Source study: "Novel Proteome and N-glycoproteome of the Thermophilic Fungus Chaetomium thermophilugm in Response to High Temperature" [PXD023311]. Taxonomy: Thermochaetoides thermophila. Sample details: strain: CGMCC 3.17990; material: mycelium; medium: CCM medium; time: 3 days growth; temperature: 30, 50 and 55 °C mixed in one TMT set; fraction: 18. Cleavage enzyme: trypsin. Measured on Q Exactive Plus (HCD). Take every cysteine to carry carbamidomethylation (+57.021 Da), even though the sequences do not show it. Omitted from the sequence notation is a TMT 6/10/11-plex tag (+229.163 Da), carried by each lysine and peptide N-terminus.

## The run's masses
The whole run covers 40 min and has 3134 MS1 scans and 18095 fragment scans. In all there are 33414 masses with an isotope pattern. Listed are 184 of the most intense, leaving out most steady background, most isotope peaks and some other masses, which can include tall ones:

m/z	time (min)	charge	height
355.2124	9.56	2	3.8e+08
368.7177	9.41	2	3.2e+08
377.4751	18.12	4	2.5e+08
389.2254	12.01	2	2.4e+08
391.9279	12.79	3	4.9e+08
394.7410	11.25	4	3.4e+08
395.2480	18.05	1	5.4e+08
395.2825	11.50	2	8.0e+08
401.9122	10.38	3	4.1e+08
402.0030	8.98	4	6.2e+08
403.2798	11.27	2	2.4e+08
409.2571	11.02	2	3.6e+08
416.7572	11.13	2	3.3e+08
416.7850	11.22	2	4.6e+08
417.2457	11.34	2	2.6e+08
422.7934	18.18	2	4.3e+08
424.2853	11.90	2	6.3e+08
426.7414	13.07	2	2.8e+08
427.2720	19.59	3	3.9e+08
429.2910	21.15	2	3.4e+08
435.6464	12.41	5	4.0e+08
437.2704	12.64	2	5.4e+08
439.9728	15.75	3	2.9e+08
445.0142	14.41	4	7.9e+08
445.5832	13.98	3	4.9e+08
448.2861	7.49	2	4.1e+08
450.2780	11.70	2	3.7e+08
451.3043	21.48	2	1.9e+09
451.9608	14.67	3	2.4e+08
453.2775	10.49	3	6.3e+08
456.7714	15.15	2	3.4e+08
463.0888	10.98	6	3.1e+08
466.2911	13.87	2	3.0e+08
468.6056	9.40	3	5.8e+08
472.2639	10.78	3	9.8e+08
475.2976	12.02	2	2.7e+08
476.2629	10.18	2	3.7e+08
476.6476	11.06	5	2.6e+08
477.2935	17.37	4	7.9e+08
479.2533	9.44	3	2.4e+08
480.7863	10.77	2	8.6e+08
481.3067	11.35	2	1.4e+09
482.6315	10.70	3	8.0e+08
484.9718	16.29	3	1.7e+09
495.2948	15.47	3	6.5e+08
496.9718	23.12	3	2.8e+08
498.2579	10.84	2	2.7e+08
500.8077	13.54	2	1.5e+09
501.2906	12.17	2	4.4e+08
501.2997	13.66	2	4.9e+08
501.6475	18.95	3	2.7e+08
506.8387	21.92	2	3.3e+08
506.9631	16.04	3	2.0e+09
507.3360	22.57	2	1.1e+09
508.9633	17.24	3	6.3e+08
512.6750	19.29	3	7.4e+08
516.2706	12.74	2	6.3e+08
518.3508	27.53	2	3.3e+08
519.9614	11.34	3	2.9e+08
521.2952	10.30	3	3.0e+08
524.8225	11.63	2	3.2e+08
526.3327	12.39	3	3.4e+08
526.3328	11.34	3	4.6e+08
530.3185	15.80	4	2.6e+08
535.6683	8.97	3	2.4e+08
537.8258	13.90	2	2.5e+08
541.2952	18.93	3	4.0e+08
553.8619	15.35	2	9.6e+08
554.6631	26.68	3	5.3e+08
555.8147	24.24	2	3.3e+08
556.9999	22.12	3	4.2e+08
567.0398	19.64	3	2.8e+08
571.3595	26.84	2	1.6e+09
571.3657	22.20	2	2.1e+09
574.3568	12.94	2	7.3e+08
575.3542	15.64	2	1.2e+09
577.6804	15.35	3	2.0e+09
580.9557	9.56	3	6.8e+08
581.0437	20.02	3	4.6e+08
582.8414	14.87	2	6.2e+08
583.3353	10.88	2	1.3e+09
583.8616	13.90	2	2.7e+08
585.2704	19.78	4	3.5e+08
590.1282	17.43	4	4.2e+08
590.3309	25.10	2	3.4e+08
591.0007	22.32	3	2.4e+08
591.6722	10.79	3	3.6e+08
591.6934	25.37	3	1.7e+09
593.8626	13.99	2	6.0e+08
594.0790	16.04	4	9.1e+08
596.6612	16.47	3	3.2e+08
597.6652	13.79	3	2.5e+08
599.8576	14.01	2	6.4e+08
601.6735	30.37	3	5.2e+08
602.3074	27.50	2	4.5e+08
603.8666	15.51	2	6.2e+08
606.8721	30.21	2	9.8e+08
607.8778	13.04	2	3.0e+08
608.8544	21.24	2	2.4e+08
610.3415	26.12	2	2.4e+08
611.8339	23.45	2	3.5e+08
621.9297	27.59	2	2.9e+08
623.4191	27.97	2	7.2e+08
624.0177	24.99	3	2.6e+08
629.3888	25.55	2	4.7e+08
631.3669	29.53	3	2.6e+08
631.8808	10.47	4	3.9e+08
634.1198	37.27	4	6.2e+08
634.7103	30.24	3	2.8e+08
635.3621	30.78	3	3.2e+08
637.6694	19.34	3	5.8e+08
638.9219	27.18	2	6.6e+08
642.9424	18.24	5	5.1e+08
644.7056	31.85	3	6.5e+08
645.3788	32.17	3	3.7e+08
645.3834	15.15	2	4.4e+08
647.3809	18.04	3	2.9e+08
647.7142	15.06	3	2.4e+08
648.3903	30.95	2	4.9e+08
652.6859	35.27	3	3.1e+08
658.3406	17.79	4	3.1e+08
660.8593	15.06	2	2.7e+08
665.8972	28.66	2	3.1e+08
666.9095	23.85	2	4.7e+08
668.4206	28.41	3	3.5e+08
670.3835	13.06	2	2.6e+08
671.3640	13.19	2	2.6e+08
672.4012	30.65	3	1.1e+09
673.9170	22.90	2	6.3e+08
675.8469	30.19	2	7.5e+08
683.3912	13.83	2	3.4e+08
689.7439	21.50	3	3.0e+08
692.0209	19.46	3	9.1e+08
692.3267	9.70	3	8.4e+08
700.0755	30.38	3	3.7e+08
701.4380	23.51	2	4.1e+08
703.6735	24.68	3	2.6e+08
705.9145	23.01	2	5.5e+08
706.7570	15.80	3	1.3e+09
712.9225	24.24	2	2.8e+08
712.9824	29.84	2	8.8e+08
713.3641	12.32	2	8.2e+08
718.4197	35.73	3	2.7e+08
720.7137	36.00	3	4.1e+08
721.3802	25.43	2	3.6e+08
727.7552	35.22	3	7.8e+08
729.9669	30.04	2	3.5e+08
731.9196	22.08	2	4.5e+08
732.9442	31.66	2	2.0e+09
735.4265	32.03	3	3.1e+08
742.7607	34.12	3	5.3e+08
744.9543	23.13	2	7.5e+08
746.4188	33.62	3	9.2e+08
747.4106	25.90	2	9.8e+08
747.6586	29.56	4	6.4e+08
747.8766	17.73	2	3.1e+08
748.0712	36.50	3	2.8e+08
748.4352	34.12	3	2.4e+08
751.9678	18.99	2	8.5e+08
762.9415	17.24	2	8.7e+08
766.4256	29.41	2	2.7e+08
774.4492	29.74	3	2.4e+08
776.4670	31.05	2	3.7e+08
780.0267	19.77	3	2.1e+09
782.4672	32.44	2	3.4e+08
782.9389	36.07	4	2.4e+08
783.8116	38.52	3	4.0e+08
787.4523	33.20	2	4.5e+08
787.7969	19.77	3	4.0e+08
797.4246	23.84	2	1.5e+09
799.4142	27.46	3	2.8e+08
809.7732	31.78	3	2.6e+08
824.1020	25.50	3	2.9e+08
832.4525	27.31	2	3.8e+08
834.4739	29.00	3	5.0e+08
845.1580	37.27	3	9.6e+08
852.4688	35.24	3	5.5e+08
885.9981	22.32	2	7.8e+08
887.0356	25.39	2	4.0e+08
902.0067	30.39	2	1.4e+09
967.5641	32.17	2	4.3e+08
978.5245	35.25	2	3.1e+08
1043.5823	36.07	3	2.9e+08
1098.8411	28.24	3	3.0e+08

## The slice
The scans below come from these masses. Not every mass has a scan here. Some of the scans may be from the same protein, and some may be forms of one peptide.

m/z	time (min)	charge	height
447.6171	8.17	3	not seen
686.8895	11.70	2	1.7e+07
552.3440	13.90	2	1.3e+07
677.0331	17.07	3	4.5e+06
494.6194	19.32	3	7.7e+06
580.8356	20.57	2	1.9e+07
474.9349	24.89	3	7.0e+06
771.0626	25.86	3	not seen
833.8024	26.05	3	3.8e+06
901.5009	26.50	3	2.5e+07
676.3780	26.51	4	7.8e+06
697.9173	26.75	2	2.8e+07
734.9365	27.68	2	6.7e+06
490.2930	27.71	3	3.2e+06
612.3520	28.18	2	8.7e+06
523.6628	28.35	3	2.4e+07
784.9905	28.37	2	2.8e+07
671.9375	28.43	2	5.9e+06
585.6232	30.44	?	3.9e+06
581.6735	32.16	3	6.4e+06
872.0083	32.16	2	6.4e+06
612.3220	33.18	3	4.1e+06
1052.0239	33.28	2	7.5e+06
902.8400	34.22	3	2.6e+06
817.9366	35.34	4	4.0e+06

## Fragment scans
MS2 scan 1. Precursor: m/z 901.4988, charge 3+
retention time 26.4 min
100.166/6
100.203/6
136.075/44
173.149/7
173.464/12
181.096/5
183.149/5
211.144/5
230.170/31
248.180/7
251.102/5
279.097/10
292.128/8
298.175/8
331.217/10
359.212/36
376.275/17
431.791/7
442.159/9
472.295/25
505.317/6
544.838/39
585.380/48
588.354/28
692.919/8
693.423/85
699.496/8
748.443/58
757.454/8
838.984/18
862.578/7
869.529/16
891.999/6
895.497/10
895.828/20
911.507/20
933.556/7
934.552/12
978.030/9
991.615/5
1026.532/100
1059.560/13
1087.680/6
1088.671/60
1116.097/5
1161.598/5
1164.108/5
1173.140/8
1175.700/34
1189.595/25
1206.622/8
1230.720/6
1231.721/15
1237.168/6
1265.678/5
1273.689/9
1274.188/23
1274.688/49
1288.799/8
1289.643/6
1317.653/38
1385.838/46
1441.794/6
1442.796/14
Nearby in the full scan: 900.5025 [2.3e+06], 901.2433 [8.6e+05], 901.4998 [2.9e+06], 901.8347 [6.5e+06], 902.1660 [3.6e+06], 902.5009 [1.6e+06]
Possible identities:
- ELLYYDYQPLSPEKEK	99%
Labelled peaks: 136.075 -> Imm-Y, 183.149 -> internal-PL-CO, 211.144 -> internal-PL, 230.170 -> whole tag, 251.102 -> internal-YD-CO, 279.097 -> internal-YD, 292.128 -> internal-YQ, 298.175 -> internal-PLS, 331.217 -> a1, 359.212 -> b1, 376.275 -> y1, 431.791 -> y3++, 442.159 -> internal-YYD, 472.295 -> b2, 505.317 -> y2, 544.838 -> y5++, 585.380 -> b3, 588.354 -> y6++, 693.423 -> y8++, 748.443 -> b4, 757.454 -> y9++, 838.984 -> y10++, 862.578 -> y3, 895.497 -> p-H2O+++, 895.828 -> p-NH3+++, 911.507 -> b5, 978.030 -> y12++, 991.615 -> y4, 1026.532 -> b6, 1059.560 -> y13++, 1088.671 -> y5, 1116.097 -> y14++, 1161.598 -> a7, 1164.108 -> b15++, 1175.700 -> y6, 1189.595 -> b7, 1317.653 -> b8, 1385.838 -> y8

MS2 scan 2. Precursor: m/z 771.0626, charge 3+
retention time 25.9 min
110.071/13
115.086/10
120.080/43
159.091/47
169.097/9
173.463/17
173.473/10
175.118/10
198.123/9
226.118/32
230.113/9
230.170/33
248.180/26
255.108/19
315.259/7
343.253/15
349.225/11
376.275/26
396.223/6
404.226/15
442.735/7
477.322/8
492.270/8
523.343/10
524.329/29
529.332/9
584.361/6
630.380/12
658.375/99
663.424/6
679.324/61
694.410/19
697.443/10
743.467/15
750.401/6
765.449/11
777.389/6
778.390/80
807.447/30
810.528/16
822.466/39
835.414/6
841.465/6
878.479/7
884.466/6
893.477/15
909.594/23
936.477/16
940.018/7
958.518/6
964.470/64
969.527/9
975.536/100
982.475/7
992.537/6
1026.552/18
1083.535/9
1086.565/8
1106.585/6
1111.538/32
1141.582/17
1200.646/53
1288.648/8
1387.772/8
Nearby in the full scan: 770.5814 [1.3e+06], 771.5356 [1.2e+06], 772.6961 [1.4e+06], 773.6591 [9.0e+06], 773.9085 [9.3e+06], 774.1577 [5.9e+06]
Possible identities:
- GYGGDVWFPQPAPADHVLR	99%
Labelled peaks: 110.071 -> Imm-H, 120.080 -> Imm-F, 159.091 -> Imm-W, 169.097 -> internal-PA, 175.118 -> y1, 198.123 -> internal-PQ-CO, 226.118 -> internal-PQ, 230.170 -> whole tag, 404.226 -> y7++, 524.329 -> y4, 679.324 -> b5, 750.401 -> a6, 778.390 -> b6, 807.447 -> y7, 878.479 -> y8, 936.477 -> a7, 964.470 -> b7, 975.536 -> y9, 1086.565 -> y10-NH3, 1111.538 -> b8, 1200.646 -> y11

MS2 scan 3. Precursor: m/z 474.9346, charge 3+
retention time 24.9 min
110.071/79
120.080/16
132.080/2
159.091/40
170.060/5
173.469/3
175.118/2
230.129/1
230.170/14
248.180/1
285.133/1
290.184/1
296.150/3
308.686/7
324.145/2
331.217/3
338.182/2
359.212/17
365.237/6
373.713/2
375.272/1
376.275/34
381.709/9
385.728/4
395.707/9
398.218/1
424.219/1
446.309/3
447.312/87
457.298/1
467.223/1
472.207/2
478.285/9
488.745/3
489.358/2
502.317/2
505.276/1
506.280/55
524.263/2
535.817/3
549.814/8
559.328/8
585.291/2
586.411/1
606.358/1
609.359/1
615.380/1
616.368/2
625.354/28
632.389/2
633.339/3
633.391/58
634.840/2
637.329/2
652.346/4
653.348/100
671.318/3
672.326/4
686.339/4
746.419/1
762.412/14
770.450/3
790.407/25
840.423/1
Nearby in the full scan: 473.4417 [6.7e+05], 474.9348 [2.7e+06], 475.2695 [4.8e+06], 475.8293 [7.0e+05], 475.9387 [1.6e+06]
Possible identities:
- EFFHWAK	99%
Labelled peaks: 110.071 -> Imm-H, 120.080 -> Imm-F, 159.091 -> Imm-W, 230.170 -> whole tag, 285.133 -> internal-FH, 296.150 -> internal-HW-CO, 308.686 -> y3-NH3++, 324.145 -> internal-HW, 331.217 -> a1, 359.212 -> b1, 376.275 -> y1, 385.728 -> y4++, 395.707 -> b4++, 447.312 -> y2, 478.285 -> a2, 488.745 -> b5++, 506.280 -> b2, 524.263 -> b6++, 615.380 -> y3-H2O, 616.368 -> y3-NH3, 625.354 -> a3, 633.391 -> y3, 653.348 -> b3, 762.412 -> a4, 770.450 -> y4, 790.407 -> b4

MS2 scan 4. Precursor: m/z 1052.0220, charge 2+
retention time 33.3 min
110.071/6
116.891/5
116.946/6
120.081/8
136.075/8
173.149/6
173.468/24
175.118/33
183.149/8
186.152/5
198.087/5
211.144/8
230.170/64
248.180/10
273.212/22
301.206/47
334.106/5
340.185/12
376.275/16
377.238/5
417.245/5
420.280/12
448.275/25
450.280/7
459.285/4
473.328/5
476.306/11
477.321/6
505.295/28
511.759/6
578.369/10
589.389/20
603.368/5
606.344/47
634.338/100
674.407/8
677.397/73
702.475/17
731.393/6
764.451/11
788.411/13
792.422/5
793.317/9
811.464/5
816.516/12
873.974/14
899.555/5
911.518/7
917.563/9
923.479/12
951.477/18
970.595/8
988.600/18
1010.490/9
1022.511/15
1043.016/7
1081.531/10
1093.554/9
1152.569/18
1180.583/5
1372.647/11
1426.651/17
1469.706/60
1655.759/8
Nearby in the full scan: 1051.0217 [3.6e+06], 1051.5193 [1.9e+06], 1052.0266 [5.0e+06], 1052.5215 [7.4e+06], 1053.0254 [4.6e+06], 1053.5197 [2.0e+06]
Possible identities:
- AFGEPGYAASMDFILER	99%
Labelled peaks: 120.081 -> Imm-F, 136.075 -> Imm-Y, 175.118 -> y1, 230.170 -> whole tag, 273.212 -> a1, 301.206 -> b1, 334.106 -> internal-SMD, 417.245 -> y3, 420.280 -> a2, 448.275 -> b2, 505.295 -> b3, 606.344 -> a4, 634.338 -> b4, 677.397 -> y5, 731.393 -> b5, 788.411 -> b6, 792.422 -> y6, 923.479 -> a7, 951.477 -> b7, 1010.490 -> y8, 1022.511 -> b8, 1043.016 -> p-H2O++, 1081.531 -> y9, 1093.554 -> b9, 1152.569 -> y10, 1180.583 -> b10, 1372.647 -> y12, 1426.651 -> b12, 1469.706 -> y13, 1655.759 -> y15

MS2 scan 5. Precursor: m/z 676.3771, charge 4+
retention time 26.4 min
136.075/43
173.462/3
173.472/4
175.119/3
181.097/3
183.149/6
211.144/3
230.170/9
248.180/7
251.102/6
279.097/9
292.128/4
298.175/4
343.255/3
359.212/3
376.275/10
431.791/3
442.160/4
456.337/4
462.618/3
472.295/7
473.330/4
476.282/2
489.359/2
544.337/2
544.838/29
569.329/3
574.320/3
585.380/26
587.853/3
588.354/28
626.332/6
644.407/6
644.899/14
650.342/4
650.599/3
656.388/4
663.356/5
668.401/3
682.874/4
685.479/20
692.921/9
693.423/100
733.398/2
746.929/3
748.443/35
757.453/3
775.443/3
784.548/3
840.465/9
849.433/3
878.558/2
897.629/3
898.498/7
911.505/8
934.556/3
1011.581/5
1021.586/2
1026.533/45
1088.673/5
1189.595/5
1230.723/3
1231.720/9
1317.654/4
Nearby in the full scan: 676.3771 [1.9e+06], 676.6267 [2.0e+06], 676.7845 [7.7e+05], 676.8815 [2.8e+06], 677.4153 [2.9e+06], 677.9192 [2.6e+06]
Same neutral mass as scan 1, at another charge and at about the same time. The peaks in common include that scan's b8, y1, y3++, y5, y5++, y6++, y8++ and y9++.
Possible identities:
- ELLYYDYQPLSPEKEK	99%
Labelled peaks: 136.075 -> Imm-Y, 183.149 -> internal-PL-CO, 211.144 -> internal-PL, 230.170 -> whole tag, 251.102 -> internal-YD-CO, 279.097 -> internal-YD, 292.128 -> internal-YQ, 298.175 -> internal-PLS, 359.212 -> b1, 376.275 -> y1, 431.791 -> y3++, 442.160 -> internal-YYD, 462.618 -> y8+++, 472.295 -> b2, 544.838 -> y5++, 585.380 -> b3, 588.354 -> y6++, 644.899 -> y7++, 693.423 -> y8++, 748.443 -> b4, 757.453 -> y9++, 911.505 -> b5, 1026.533 -> b6, 1088.673 -> y5, 1189.595 -> b7, 1317.654 -> b8

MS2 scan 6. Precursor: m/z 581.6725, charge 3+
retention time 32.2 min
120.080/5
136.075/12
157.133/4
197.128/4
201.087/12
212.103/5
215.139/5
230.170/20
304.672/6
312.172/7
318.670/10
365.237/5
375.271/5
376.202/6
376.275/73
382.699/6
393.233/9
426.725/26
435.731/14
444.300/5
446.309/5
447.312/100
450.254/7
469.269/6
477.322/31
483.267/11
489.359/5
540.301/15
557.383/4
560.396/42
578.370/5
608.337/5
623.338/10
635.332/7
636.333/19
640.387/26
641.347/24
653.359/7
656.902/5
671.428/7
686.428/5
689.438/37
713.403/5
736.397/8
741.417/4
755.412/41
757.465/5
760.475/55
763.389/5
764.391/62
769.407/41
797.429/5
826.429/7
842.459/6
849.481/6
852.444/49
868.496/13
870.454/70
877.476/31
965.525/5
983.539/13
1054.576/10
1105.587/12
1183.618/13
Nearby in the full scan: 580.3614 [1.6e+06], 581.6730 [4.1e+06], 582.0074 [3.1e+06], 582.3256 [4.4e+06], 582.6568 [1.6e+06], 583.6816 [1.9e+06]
Possible identities:
- YFTQTIAELAK	99%
Labelled peaks: 120.080 -> Imm-F, 136.075 -> Imm-Y, 197.128 -> internal-TI-H2O, 201.087 -> internal-AE, 215.139 -> internal-TI, 230.170 -> whole tag, 365.237 -> a1, 376.275 -> y1, 393.233 -> b1, 447.312 -> y2, 540.301 -> b2, 560.396 -> y3, 623.338 -> b3-H2O, 641.347 -> b3, 671.428 -> y4-H2O, 689.438 -> y4, 741.417 -> a4, 760.475 -> y5, 769.407 -> b4, 842.459 -> a5, 852.444 -> b5-H2O, 870.454 -> b5, 965.525 -> b6-H2O, 983.539 -> b6, 1054.576 -> b7, 1183.618 -> b8

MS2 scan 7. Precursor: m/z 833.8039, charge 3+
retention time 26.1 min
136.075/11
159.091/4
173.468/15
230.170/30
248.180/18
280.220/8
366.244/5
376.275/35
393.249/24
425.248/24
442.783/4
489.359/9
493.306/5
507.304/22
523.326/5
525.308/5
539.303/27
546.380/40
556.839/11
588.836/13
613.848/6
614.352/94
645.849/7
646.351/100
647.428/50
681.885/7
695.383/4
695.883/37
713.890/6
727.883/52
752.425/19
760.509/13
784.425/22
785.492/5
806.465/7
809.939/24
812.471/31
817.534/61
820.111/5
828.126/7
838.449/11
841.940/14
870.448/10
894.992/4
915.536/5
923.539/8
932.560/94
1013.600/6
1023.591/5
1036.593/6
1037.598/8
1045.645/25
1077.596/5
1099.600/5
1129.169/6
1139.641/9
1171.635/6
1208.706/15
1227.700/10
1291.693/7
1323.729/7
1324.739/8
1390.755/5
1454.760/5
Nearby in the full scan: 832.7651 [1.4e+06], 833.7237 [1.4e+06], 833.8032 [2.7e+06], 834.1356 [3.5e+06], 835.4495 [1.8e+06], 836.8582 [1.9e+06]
Possible identities:
- KM(ox)DVEVDYLN(deam)GLTGLK	99%
Labelled peaks: 136.075 -> Imm-Y, 230.170 -> whole tag, 376.275 -> y1, 425.248 -> b3++, 489.359 -> y2, 523.326 -> y8++, 539.303 -> b5++, 546.380 -> y3, 588.836 -> b6++, 646.351 -> b7++, 647.428 -> y4, 727.883 -> b8++, 760.509 -> y5, 784.425 -> b9++, 785.492 -> b3-CH4SO, 812.471 -> p-CH4SO+++, 817.534 -> y6, 828.126 -> p-NH3+++, 841.940 -> b10++, 870.448 -> b11++, 915.536 -> y7-NH3, 932.560 -> y7, 1013.600 -> b5-CH4SO, 1045.645 -> y8, 1077.596 -> b5, 1208.706 -> y9, 1227.700 -> b7-CH4SO, 1291.693 -> b7, 1323.729 -> y10, 1324.739 -> y10 iso1, 1390.755 -> b8-CH4SO, 1454.760 -> b8

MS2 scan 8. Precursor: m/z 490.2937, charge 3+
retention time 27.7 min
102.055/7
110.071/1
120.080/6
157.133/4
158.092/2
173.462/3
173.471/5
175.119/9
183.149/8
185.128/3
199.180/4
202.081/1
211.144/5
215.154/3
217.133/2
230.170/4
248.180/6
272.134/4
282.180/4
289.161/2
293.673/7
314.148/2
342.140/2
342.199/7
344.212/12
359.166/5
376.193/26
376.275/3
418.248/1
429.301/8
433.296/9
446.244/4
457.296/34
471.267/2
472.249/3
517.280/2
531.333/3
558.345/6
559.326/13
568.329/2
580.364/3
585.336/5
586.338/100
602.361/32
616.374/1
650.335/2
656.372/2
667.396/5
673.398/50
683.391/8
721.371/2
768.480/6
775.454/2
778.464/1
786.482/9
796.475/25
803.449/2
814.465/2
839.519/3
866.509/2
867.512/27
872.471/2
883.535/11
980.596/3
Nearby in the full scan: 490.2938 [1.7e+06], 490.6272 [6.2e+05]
Possible identities:
- NIEPLAIISNR	99%
Labelled peaks: 102.055 -> Imm-E, 157.133 -> internal-LA-CO, 158.092 -> y1-NH3, 175.119 -> y1, 183.149 -> internal-PL-CO, 185.128 -> internal-LA, 202.081 -> internal-SN, 211.144 -> internal-PL, 230.170 -> whole tag, 272.134 -> y2-NH3, 282.180 -> internal-PLA, 289.161 -> y2, 344.212 -> b1, 359.166 -> y3-NH3, 376.193 -> y3, 429.301 -> a2, 457.296 -> b2, 471.267 -> y4-H2O, 472.249 -> y4-NH3, 558.345 -> a3, 568.329 -> b3-H2O, 585.336 -> y5-NH3, 586.338 -> b3, 602.361 -> y5, 656.372 -> y6-NH3, 673.398 -> y6, 683.391 -> b4, 768.480 -> a5, 778.464 -> b5-H2O, 786.482 -> y7, 796.475 -> b5, 839.519 -> a6, 866.509 -> y8-NH3, 867.512 -> b6, 883.535 -> y8, 980.596 -> b7

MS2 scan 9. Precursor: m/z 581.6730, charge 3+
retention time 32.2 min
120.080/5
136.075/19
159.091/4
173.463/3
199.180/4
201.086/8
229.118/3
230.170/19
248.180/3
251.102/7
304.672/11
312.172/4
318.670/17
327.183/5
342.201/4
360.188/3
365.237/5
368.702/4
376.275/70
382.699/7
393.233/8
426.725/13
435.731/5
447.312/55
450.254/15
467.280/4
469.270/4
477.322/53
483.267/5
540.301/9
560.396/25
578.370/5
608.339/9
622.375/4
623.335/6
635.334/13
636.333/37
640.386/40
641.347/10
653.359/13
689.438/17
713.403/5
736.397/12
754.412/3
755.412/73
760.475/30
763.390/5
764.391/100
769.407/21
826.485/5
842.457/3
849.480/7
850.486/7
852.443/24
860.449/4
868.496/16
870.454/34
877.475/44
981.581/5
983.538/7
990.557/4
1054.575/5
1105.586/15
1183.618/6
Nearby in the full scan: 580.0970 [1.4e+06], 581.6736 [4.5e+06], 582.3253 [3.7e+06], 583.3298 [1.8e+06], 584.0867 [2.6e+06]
The same precursor as scan 6 and at about the same time. Shared peaks include scan 6's b6, b7, b8, y1, y2, y3, y4 and y5.
Possible identities:
- YFTQTIAELAK	99%
Labelled peaks: 120.080 -> Imm-F, 136.075 -> Imm-Y, 230.170 -> whole tag, 365.237 -> a1, 376.275 -> y1, 393.233 -> b1, 447.312 -> y2, 540.301 -> b2, 560.396 -> y3, 623.335 -> b3-H2O, 641.347 -> b3, 689.438 -> y4, 760.475 -> y5, 769.407 -> b4, 842.457 -> a5, 852.443 -> b5-H2O, 870.454 -> b5, 983.538 -> b6, 1054.575 -> b7, 1183.618 -> b8

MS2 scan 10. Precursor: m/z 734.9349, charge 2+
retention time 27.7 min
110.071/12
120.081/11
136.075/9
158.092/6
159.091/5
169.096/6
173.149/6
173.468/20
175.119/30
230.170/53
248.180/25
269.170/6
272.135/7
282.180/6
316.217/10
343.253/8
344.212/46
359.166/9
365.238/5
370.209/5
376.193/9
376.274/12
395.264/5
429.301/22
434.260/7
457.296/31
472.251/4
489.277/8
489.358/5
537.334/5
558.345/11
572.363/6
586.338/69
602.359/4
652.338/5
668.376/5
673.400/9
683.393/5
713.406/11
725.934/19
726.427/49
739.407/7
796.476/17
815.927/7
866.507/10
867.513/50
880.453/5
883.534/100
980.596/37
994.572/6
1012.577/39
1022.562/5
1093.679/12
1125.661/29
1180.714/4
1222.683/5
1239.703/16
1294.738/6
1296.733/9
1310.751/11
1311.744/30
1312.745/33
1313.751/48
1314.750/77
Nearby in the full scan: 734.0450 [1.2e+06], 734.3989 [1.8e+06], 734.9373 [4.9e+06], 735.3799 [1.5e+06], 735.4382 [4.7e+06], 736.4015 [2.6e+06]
The same neutral mass as scan 8, in a different charge state and at about the same time. Recurring here: scan 8's b5, b6, b7, y1, y3, y5, y6 and y8.
Possible identities:
- NIEPLAIISNR	99%
Labelled peaks: 158.092 -> y1-NH3, 175.119 -> y1, 230.170 -> whole tag, 272.135 -> y2-NH3, 282.180 -> internal-PLA, 316.217 -> a1, 344.212 -> b1, 359.166 -> y3-NH3, 376.193 -> y3, 395.264 -> internal-PLAI, 429.301 -> a2, 457.296 -> b2, 472.251 -> y4-NH3, 489.277 -> y4, 558.345 -> a3, 586.338 -> b3, 602.359 -> y5, 673.400 -> y6, 683.393 -> b4, 725.934 -> p-H2O++, 726.427 -> p-NH3++, 796.476 -> b5, 866.507 -> y8-NH3, 867.513 -> b6, 883.534 -> y8, 980.596 -> b7, 994.572 -> y9-H2O, 1012.577 -> y9, 1093.679 -> b8, 1125.661 -> y10, 1180.714 -> b9

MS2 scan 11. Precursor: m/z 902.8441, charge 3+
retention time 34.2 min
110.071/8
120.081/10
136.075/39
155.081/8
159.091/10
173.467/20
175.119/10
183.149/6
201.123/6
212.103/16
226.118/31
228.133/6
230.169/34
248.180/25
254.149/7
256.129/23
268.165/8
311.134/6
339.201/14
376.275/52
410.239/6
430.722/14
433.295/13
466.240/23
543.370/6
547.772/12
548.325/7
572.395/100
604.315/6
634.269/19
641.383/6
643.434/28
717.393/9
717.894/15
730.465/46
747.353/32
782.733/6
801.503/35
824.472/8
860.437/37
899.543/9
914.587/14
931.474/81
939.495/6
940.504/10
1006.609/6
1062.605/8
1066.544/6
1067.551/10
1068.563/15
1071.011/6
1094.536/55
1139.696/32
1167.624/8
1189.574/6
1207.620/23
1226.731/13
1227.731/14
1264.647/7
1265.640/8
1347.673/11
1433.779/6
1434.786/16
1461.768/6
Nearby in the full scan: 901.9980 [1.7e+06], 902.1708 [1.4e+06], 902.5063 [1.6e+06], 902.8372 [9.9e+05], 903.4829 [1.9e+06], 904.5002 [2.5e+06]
Possible identities:
- CEDIIAYIGTISPQLASAPVK picked at isotope +2	90%
Labelled peaks: 136.075 -> Imm-Y, 201.123 -> internal-IS, 226.118 -> internal-PQ, 230.169 -> whole tag, 256.129 -> internal-SAP, 268.165 -> internal-APV, 339.201 -> internal-PQL, 376.275 -> y1, 410.239 -> internal-PQLA, 572.395 -> y3, 634.269 -> b3, 643.434 -> y4, 730.465 -> y5, 747.353 -> b4, 801.503 -> y6, 860.437 -> b5, 914.587 -> y7, 931.474 -> b6, 1066.544 -> a7, 1067.551 -> a7 iso1, 1068.563 -> a7 iso2, 1094.536 -> b7, 1139.696 -> y9, 1207.620 -> b8, 1226.731 -> y10, 1227.731 -> y10 iso1, 1264.647 -> b9, 1265.640 -> b9 iso1, 1347.673 -> b10-H2O

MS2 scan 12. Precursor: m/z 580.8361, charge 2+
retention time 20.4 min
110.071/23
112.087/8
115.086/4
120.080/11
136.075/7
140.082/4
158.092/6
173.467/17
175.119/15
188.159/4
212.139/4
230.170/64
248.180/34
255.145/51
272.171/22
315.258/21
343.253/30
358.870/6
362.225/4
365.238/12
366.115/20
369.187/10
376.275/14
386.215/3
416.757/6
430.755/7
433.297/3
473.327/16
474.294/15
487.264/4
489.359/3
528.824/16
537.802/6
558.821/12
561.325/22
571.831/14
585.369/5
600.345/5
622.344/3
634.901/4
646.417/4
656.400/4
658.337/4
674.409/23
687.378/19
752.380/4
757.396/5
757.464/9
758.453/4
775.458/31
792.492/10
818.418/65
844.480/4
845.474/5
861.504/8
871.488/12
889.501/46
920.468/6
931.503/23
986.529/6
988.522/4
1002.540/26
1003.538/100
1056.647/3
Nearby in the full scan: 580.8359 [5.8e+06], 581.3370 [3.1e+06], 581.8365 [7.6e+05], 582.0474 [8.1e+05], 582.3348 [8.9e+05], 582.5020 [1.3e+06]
Possible identities:
- IMSLTNPR	99%
Labelled peaks: 112.087 -> Imm-R-NH3, 158.092 -> y1-NH3, 175.119 -> y1, 230.170 -> whole tag, 255.145 -> y2-NH3, 272.171 -> y2, 315.258 -> a1, 343.253 -> b1, 369.187 -> y3-NH3, 386.215 -> y3, 474.294 -> b2, 487.264 -> y4, 561.325 -> b3, 571.831 -> p-H2O++, 600.345 -> y5, 646.417 -> a4, 656.400 -> b4-H2O, 674.409 -> b4, 687.378 -> y6, 775.458 -> b5, 818.418 -> y7, 861.504 -> a6, 871.488 -> b6-H2O, 889.501 -> b6

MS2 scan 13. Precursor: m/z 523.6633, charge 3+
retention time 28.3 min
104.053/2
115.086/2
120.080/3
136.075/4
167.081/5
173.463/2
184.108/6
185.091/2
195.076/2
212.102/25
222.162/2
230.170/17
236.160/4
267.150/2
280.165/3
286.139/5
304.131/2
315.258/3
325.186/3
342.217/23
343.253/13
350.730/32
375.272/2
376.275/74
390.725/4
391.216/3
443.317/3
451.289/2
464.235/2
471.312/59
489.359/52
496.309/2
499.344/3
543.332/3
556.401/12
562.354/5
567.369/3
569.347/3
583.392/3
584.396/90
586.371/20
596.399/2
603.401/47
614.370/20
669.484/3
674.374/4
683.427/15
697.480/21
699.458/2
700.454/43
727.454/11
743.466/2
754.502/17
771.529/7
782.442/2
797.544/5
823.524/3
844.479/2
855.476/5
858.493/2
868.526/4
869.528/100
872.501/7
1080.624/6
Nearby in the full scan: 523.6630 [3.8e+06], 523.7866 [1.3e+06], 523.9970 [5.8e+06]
Possible identities:
- LQLLGDPNLK	99%
Labelled peaks: 184.108 -> internal-PN-CO, 212.102 -> internal-PN, 230.170 -> whole tag, 286.139 -> internal-LGD, 315.258 -> a1, 325.186 -> internal-PNL, 342.217 -> y4-NH3++, 343.253 -> b1, 350.730 -> y4++, 376.275 -> y1, 443.317 -> a2, 471.312 -> b2, 489.359 -> y2, 556.401 -> a3, 567.369 -> b3-NH3, 584.396 -> b3, 586.371 -> y3-NH3, 603.401 -> y3, 669.484 -> a4, 683.427 -> y4-NH3, 697.480 -> b4, 700.454 -> y4, 754.502 -> b5, 855.476 -> y6-NH3, 869.528 -> b6, 872.501 -> y6, 1080.624 -> b8

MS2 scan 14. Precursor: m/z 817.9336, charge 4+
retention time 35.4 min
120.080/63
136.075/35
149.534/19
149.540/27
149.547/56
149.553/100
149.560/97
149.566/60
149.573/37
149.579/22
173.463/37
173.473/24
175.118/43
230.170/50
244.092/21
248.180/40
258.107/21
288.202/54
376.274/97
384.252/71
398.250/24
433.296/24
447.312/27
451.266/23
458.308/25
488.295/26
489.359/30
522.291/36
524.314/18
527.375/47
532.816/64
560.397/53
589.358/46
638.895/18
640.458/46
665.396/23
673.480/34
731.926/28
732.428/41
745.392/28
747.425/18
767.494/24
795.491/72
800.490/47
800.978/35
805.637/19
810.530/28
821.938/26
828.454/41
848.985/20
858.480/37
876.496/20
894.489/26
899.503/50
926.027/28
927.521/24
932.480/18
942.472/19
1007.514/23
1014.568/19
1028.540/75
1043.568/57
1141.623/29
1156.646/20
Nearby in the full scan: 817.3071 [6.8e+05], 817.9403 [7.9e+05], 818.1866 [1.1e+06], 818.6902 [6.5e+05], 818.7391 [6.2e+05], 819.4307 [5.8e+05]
Possible identities:
- LLAICNELVNQESDEAGEMLHIALK	99%
Labelled peaks: 230.170 -> whole tag, 258.107 -> internal-EAG, 376.274 -> y1, 489.359 -> y2, 527.375 -> b3, 560.397 -> y3, 640.458 -> b4, 673.480 -> y4, 800.490 -> b5, 810.530 -> y5, 821.938 -> y13++, 1007.514 -> y16++, 1043.568 -> b7, 1156.646 -> b8

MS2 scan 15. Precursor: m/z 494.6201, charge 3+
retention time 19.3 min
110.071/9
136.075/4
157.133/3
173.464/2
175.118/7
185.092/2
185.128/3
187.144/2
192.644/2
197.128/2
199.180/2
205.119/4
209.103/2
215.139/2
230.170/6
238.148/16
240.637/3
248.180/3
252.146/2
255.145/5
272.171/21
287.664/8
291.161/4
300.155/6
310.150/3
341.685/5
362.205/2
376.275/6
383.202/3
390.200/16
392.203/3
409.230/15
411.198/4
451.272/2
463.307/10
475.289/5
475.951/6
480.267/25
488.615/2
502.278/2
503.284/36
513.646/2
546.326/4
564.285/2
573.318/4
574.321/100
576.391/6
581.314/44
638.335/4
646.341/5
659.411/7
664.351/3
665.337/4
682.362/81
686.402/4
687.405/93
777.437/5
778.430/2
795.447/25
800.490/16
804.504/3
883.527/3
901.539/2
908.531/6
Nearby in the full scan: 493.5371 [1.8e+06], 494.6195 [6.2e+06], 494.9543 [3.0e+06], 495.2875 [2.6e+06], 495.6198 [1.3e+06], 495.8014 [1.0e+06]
Possible identities:
- CIALLTTAHPR	99%
Labelled peaks: 110.071 -> Imm-H, 157.133 -> internal-IA-CO, 175.118 -> y1, 185.128 -> internal-IA, 187.144 -> internal-LT-CO, 197.128 -> internal-LT-H2O, 205.119 -> y3++, 209.103 -> internal-AH, 215.139 -> internal-LT, 230.170 -> whole tag, 240.637 -> y4++, 255.145 -> y2-NH3, 272.171 -> y2, 291.161 -> y5++, 310.150 -> internal-TAH, 341.685 -> y6++, 362.205 -> a1, 390.200 -> b1, 392.203 -> y3-NH3, 409.230 -> y3, 411.198 -> internal-TTAH, 475.289 -> a2, 480.267 -> y4, 488.615 -> p-H2O+++, 503.284 -> b2, 546.326 -> a3, 564.285 -> y5-NH3, 574.321 -> b3, 581.314 -> y5, 659.411 -> a4, 664.351 -> y6-H2O, 665.337 -> y6-NH3, 682.362 -> y6, 687.405 -> b4, 777.437 -> y7-H2O, 795.447 -> y7, 800.490 -> b5, 883.527 -> b6-H2O, 901.539 -> b6, 908.531 -> y8

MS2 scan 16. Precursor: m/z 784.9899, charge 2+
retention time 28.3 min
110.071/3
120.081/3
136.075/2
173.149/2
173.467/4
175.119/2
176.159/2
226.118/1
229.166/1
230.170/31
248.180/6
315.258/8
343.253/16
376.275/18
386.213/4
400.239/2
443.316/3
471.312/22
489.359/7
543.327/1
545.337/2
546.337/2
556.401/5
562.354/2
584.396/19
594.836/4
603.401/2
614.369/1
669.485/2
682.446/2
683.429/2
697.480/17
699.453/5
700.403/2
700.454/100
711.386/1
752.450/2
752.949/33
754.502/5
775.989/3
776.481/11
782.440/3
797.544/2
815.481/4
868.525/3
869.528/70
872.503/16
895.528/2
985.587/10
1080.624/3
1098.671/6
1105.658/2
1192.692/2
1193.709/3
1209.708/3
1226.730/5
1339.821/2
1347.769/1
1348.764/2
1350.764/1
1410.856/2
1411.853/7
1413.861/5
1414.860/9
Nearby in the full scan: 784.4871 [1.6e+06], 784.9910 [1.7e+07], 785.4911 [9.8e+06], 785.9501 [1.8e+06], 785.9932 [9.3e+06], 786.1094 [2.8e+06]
The same neutral mass as scan 13, at another charge and at about the same time. Shared peaks include scan 13's b5, b6, b8, y1, y2, y3, y4 and y6.
Possible identities:
- LQLLGDPNLK	99%
Labelled peaks: 230.170 -> whole tag, 315.258 -> a1, 343.253 -> b1, 376.275 -> y1, 443.316 -> a2, 471.312 -> b2, 489.359 -> y2, 556.401 -> a3, 584.396 -> b3, 603.401 -> y3, 669.485 -> a4, 682.446 -> y4-H2O, 683.429 -> y4-NH3, 697.480 -> b4, 700.454 -> y4, 754.502 -> b5, 775.989 -> p-H2O++, 776.481 -> p-NH3++, 815.481 -> y5, 869.528 -> b6, 872.503 -> y6, 985.587 -> y7, 1080.624 -> b8, 1098.671 -> y8, 1193.709 -> b9, 1209.708 -> y9-NH3, 1226.730 -> y9

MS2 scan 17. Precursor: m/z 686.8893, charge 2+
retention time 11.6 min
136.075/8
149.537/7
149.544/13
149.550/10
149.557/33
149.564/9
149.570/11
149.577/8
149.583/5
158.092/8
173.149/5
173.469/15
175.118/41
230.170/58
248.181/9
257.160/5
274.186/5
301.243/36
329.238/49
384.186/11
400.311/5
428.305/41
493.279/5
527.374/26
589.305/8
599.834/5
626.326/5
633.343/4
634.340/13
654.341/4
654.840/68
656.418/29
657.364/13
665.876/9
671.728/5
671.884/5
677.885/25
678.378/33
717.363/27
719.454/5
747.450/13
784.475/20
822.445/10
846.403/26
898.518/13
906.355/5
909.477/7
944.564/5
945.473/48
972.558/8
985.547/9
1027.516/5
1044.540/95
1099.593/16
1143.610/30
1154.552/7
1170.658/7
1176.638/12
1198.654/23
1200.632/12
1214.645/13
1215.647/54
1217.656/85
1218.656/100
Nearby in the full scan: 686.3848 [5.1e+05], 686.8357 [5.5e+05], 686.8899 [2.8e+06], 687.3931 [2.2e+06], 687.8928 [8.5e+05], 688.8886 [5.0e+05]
Possible identities:
- VVVEQNSNVR	99%
Labelled peaks: 158.092 -> y1-NH3, 175.118 -> y1, 230.170 -> whole tag, 257.160 -> y2-NH3, 274.186 -> y2, 301.243 -> a1, 329.238 -> b1, 400.311 -> a2, 428.305 -> b2, 527.374 -> b3, 589.305 -> y5, 656.418 -> b4, 677.885 -> p-H2O++, 678.378 -> p-NH3++, 717.363 -> y6, 784.475 -> b5, 846.403 -> y7, 898.518 -> b6, 945.473 -> y8, 985.547 -> b7, 1027.516 -> y9-NH3, 1044.540 -> y9, 1099.593 -> b8, 1170.658 -> a9, 1198.654 -> b9

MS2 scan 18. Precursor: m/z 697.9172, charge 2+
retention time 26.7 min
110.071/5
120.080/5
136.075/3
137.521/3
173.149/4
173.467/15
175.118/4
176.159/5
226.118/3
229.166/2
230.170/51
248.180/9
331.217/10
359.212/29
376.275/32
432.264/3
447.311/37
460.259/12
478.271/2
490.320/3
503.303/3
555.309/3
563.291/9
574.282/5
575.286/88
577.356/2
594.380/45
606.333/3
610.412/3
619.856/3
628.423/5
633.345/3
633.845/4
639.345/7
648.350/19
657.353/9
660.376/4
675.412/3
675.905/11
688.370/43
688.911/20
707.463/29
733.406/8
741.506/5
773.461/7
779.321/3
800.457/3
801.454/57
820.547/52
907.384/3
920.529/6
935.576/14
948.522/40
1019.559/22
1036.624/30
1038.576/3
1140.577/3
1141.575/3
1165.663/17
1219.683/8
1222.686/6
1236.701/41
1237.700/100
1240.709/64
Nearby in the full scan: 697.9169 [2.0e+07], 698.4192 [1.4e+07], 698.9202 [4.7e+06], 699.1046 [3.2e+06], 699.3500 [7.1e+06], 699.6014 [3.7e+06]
Possible identities:
- ETDLLFAK	99%
Labelled peaks: 120.080 -> Imm-F, 230.170 -> whole tag, 331.217 -> a1, 359.212 -> b1, 376.275 -> y1, 432.264 -> a2, 447.311 -> y2, 460.259 -> b2, 575.286 -> b3, 577.356 -> y3-NH3, 594.380 -> y3, 660.376 -> a4, 688.370 -> b4, 688.911 -> p-H2O++, 707.463 -> y4, 773.461 -> a5, 801.454 -> b5, 820.547 -> y5, 920.529 -> a6, 935.576 -> y6, 948.522 -> b6, 1019.559 -> b7, 1036.624 -> y7

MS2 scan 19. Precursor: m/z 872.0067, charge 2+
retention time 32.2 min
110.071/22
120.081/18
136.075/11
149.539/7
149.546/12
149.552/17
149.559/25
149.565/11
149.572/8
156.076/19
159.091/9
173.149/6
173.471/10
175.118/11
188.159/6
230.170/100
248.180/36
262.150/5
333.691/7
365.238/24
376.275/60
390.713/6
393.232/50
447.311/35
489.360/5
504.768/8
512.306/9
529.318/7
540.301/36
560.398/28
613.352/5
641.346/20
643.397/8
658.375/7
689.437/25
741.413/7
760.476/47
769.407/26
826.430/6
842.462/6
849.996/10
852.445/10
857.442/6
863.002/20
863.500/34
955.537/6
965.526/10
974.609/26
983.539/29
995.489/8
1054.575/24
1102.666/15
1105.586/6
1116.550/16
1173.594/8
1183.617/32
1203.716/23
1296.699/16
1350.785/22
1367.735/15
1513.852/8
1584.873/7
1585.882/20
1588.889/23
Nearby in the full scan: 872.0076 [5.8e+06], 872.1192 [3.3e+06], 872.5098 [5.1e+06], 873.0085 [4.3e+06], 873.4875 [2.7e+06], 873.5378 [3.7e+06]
Same neutral mass as scan 9, at another charge and at about the same time. The peaks in common include that scan's b6, b7, b8, y1, y2, y3, y4 and y5.
Possible identities:
- YFTQTIAELAK	99%
Labelled peaks: 120.081 -> Imm-F, 136.075 -> Imm-Y, 230.170 -> whole tag, 365.238 -> a1, 376.275 -> y1, 393.232 -> b1, 447.311 -> y2, 512.306 -> a2, 540.301 -> b2, 560.398 -> y3, 613.352 -> a3, 641.346 -> b3, 689.437 -> y4, 741.413 -> a4, 760.476 -> y5, 769.407 -> b4, 852.445 -> b5-H2O, 863.002 -> p-H2O++, 863.500 -> p-NH3++, 955.537 -> a6, 965.526 -> b6-H2O, 974.609 -> y7, 983.539 -> b6, 1054.575 -> b7, 1102.666 -> y8, 1183.617 -> b8, 1203.716 -> y9, 1296.699 -> b9, 1350.785 -> y10, 1367.735 -> b10

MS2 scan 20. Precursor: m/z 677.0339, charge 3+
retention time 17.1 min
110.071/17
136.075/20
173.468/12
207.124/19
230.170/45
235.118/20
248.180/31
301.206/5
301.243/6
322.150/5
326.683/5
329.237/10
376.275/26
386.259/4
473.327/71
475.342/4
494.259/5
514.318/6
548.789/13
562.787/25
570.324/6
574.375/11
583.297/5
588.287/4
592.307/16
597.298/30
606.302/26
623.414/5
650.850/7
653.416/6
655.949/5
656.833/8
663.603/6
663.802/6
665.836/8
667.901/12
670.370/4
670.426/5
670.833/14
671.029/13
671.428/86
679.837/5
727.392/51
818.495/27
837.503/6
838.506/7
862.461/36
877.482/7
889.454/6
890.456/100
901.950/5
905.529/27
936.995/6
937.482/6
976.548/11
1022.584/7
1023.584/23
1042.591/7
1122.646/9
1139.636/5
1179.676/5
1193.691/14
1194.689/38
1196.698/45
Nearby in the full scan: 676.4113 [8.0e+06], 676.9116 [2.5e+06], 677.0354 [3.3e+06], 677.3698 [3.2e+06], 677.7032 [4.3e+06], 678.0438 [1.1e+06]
Possible identities:
- AGPGTGGYPHSFPTPK	99%
Labelled peaks: 110.071 -> Imm-H, 136.075 -> Imm-Y, 207.124 -> internal-PH-CO, 230.170 -> whole tag, 235.118 -> internal-PH, 301.206 -> b1, 322.150 -> internal-PHS, 376.275 -> y1, 473.327 -> y2, 562.787 -> b10++, 570.324 -> y8++, 574.375 -> y3, 597.298 -> b11-H2O++, 606.302 -> b11++, 653.416 -> y4-H2O, 670.370 -> b6, 670.833 -> b12-H2O++, 671.029 -> p-H2O+++, 671.428 -> y4, 679.837 -> b12++, 727.392 -> b7, 818.495 -> y5, 862.461 -> a8, 890.456 -> b8, 905.529 -> y6, 1042.591 -> y7, 1139.636 -> y8

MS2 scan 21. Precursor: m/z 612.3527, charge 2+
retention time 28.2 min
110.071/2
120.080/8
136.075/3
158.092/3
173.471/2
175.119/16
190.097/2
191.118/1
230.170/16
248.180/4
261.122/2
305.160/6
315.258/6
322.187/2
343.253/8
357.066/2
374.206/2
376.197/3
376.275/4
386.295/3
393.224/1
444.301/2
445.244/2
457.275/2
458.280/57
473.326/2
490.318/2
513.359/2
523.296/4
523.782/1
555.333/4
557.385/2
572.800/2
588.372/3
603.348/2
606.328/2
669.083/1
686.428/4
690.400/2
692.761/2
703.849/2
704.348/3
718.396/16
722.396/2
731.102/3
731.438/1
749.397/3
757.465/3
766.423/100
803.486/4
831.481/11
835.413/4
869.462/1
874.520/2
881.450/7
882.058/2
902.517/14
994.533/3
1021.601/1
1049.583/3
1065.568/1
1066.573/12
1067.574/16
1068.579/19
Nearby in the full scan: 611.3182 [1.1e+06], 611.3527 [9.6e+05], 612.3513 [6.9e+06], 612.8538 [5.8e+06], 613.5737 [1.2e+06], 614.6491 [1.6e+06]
Possible identities:
- IDPYLAFR	99%
Labelled peaks: 120.080 -> Imm-F, 136.075 -> Imm-Y, 158.092 -> y1-NH3, 175.119 -> y1, 230.170 -> whole tag, 261.122 -> internal-PY, 305.160 -> y2-NH3, 315.258 -> a1, 322.187 -> y2, 343.253 -> b1, 374.206 -> internal-PYL, 376.197 -> y3-NH3, 393.224 -> y3, 445.244 -> internal-PYLA, 458.280 -> b2, 555.333 -> b3, 603.348 -> p-H2O++, 690.400 -> a4, 718.396 -> b4, 749.397 -> y6-NH3, 766.423 -> y6, 803.486 -> a5, 831.481 -> b5, 874.520 -> a6, 881.450 -> y7, 902.517 -> b6, 1049.583 -> b7

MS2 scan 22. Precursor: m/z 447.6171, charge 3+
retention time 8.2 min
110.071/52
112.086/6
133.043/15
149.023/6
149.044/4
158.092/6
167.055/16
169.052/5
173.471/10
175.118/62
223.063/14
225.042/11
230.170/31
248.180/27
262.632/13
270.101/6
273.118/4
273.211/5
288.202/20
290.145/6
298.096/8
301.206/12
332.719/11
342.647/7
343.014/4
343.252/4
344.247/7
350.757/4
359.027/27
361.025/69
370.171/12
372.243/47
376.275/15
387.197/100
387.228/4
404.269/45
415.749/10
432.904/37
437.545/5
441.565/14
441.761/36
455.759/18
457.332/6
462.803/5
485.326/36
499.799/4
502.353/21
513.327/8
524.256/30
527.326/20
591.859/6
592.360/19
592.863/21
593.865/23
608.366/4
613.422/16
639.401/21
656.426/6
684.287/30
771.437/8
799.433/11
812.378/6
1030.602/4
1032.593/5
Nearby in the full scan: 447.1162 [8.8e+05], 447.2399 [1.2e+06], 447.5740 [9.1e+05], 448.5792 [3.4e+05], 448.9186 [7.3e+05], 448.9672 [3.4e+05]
Possible identities:
- IKHSELR	70%
Labelled peaks: 110.071 -> Imm-H, 112.086 -> Imm-R-NH3, 158.092 -> y1-NH3, 175.118 -> y1, 230.170 -> whole tag, 288.202 -> y2, 343.252 -> b1, 350.757 -> b2++, 462.803 -> b4++, 499.799 -> y6++, 527.326 -> b5++

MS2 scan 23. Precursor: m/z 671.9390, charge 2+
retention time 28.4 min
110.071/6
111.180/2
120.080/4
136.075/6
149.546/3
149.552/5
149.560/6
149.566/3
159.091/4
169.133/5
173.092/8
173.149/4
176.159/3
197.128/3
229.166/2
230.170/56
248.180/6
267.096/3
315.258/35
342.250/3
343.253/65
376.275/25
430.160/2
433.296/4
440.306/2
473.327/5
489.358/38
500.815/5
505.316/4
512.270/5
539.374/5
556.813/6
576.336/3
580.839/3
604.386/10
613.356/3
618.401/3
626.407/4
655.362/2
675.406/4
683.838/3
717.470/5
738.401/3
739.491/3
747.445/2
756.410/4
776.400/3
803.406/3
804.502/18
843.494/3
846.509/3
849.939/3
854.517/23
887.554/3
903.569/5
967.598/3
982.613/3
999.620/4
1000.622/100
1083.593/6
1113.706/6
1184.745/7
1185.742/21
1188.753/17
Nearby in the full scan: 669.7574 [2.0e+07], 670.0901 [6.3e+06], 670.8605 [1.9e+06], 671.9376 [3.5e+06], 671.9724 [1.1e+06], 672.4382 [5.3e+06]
Possible identities:
- LPVSLDIK	99%
Labelled peaks: 169.133 -> internal-PV-CO, 197.128 -> internal-PV, 230.170 -> whole tag, 315.258 -> a1, 343.253 -> b1, 376.275 -> y1, 440.306 -> b2, 489.358 -> y2, 500.815 -> y7++, 512.270 -> internal-PVSLD, 539.374 -> b3, 604.386 -> y3, 626.407 -> b4, 717.470 -> y4, 739.491 -> b5, 804.502 -> y5, 854.517 -> b6, 903.569 -> y6, 967.598 -> b7, 982.613 -> y7-H2O, 1000.622 -> y7

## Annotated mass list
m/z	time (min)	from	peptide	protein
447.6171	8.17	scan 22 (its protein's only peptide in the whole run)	IKHSELR (uncertain)	Large ribosomal subunit protein uL11m (G0S4L3), if the peptide is right (rests on one peptide)
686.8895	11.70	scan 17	VVVEQNSNVR	LEM-like domain-containing protein (G0SET8)
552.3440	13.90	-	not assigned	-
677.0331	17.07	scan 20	AGPGTGGYPHSFPTPK	LEM-like domain-containing protein (G0SET8)
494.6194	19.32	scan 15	CIALLTTAHPR	DUF833 domain-containing protein (G0S968)
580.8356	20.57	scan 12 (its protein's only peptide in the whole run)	IMSLTNPR	Small ribosomal subunit protein uS10m (G0S4E2) (rests on one peptide)
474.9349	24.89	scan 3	EFFHWAK	Phosphatase-like protein (G0S7P6)
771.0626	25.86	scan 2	GYGGDVWFPQPAPADHVLR	FDH
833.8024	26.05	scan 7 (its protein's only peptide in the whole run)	KM(ox)DVEVDYLN(deam)GLTGLK	phenylalanine--tRNA ligase (G0S5P2) (rests on one peptide)
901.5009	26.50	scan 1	ELLYYDYQPLSPEKEK	FDH
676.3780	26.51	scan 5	ELLYYDYQPLSPEKEK	FDH
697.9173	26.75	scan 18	ETDLLFAK	Phosphatase-like protein (G0S7P6)
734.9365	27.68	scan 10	NIEPLAIISNR	DUF833 domain-containing protein (G0S968)
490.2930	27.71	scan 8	NIEPLAIISNR	DUF833 domain-containing protein (G0S968)
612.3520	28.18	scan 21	IDPYLAFR	Importin N-terminal domain-containing protein (G0S0Y8)
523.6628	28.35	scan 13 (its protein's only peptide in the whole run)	LQLLGDPNLK	DNA damage-inducible protein 1 (G0S8E8) (rests on one peptide)
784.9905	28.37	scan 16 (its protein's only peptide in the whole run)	LQLLGDPNLK	DNA damage-inducible protein 1 (G0S8E8) (rests on one peptide)
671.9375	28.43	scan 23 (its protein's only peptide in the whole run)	LPVSLDIK	Complex subunit mu-like protein (G0S9A2) (rests on one peptide)
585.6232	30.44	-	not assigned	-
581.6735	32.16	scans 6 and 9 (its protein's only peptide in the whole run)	YFTQTIAELAK	Putative UPF0673 membrane protein (G0S829) (rests on one peptide)
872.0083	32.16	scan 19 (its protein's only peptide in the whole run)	YFTQTIAELAK	Putative UPF0673 membrane protein (G0S829) (rests on one peptide)
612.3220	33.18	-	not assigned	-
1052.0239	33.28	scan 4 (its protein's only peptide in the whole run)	AFGEPGYAASMDFILER	Peptide hydrolase (G0SBF2) (rests on one peptide)
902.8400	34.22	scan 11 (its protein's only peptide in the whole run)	CEDIIAYIGTISPQLASAPVK picked at isotope +2	Putative UPF0673 membrane protein (G0S829) (rests on one peptide)
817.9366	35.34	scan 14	LLAICNELVNQESDEAGEMLHIALK	Importin N-terminal domain-containing protein (G0S0Y8)

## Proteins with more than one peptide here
- Scans 1, 2 and 5: 2 peptides of Formate dehydrogenase (FDH, G0SGU4, Chaetomium thermophilum). These scans cover residues 191-206 and 279-297 of its 370 residues.
- Scans 3 and 18: 2 peptides of Phosphatase-like protein (CTHT_0037080, G0S7P6, Chaetomium thermophilum). These scans cover residues 96-102 and 203-210 of its 232 residues.
- Scans 6, 9, 11 and 19: 2 peptides of Putative UPF0673 membrane protein (CTHT_0029170, G0S829, Chaetomium thermophilum). These scans cover residues 230-240 and 408-428 of its 501 residues.
- Scans 8, 10 and 15: 2 peptides of DUF833 domain-containing protein (CTHT_0044750, G0S968, Chaetomium thermophilum). These scans cover residues 2-12 and 168-178 of its 369 residues.
- Scans 14 and 21: 2 peptides of Importin N-terminal domain-containing protein (CTHT_0011710, G0S0Y8, Chaetomium thermophilum). These scans cover residues 181-205 and 986-993 of its 1054 residues.
- Scans 17 and 20: 2 peptides of LEM-like domain-containing protein (CTHT_0059670, G0SET8, Chaetomium thermophilum). These scans cover residues 552-567 and 682-691 of its 766 residues.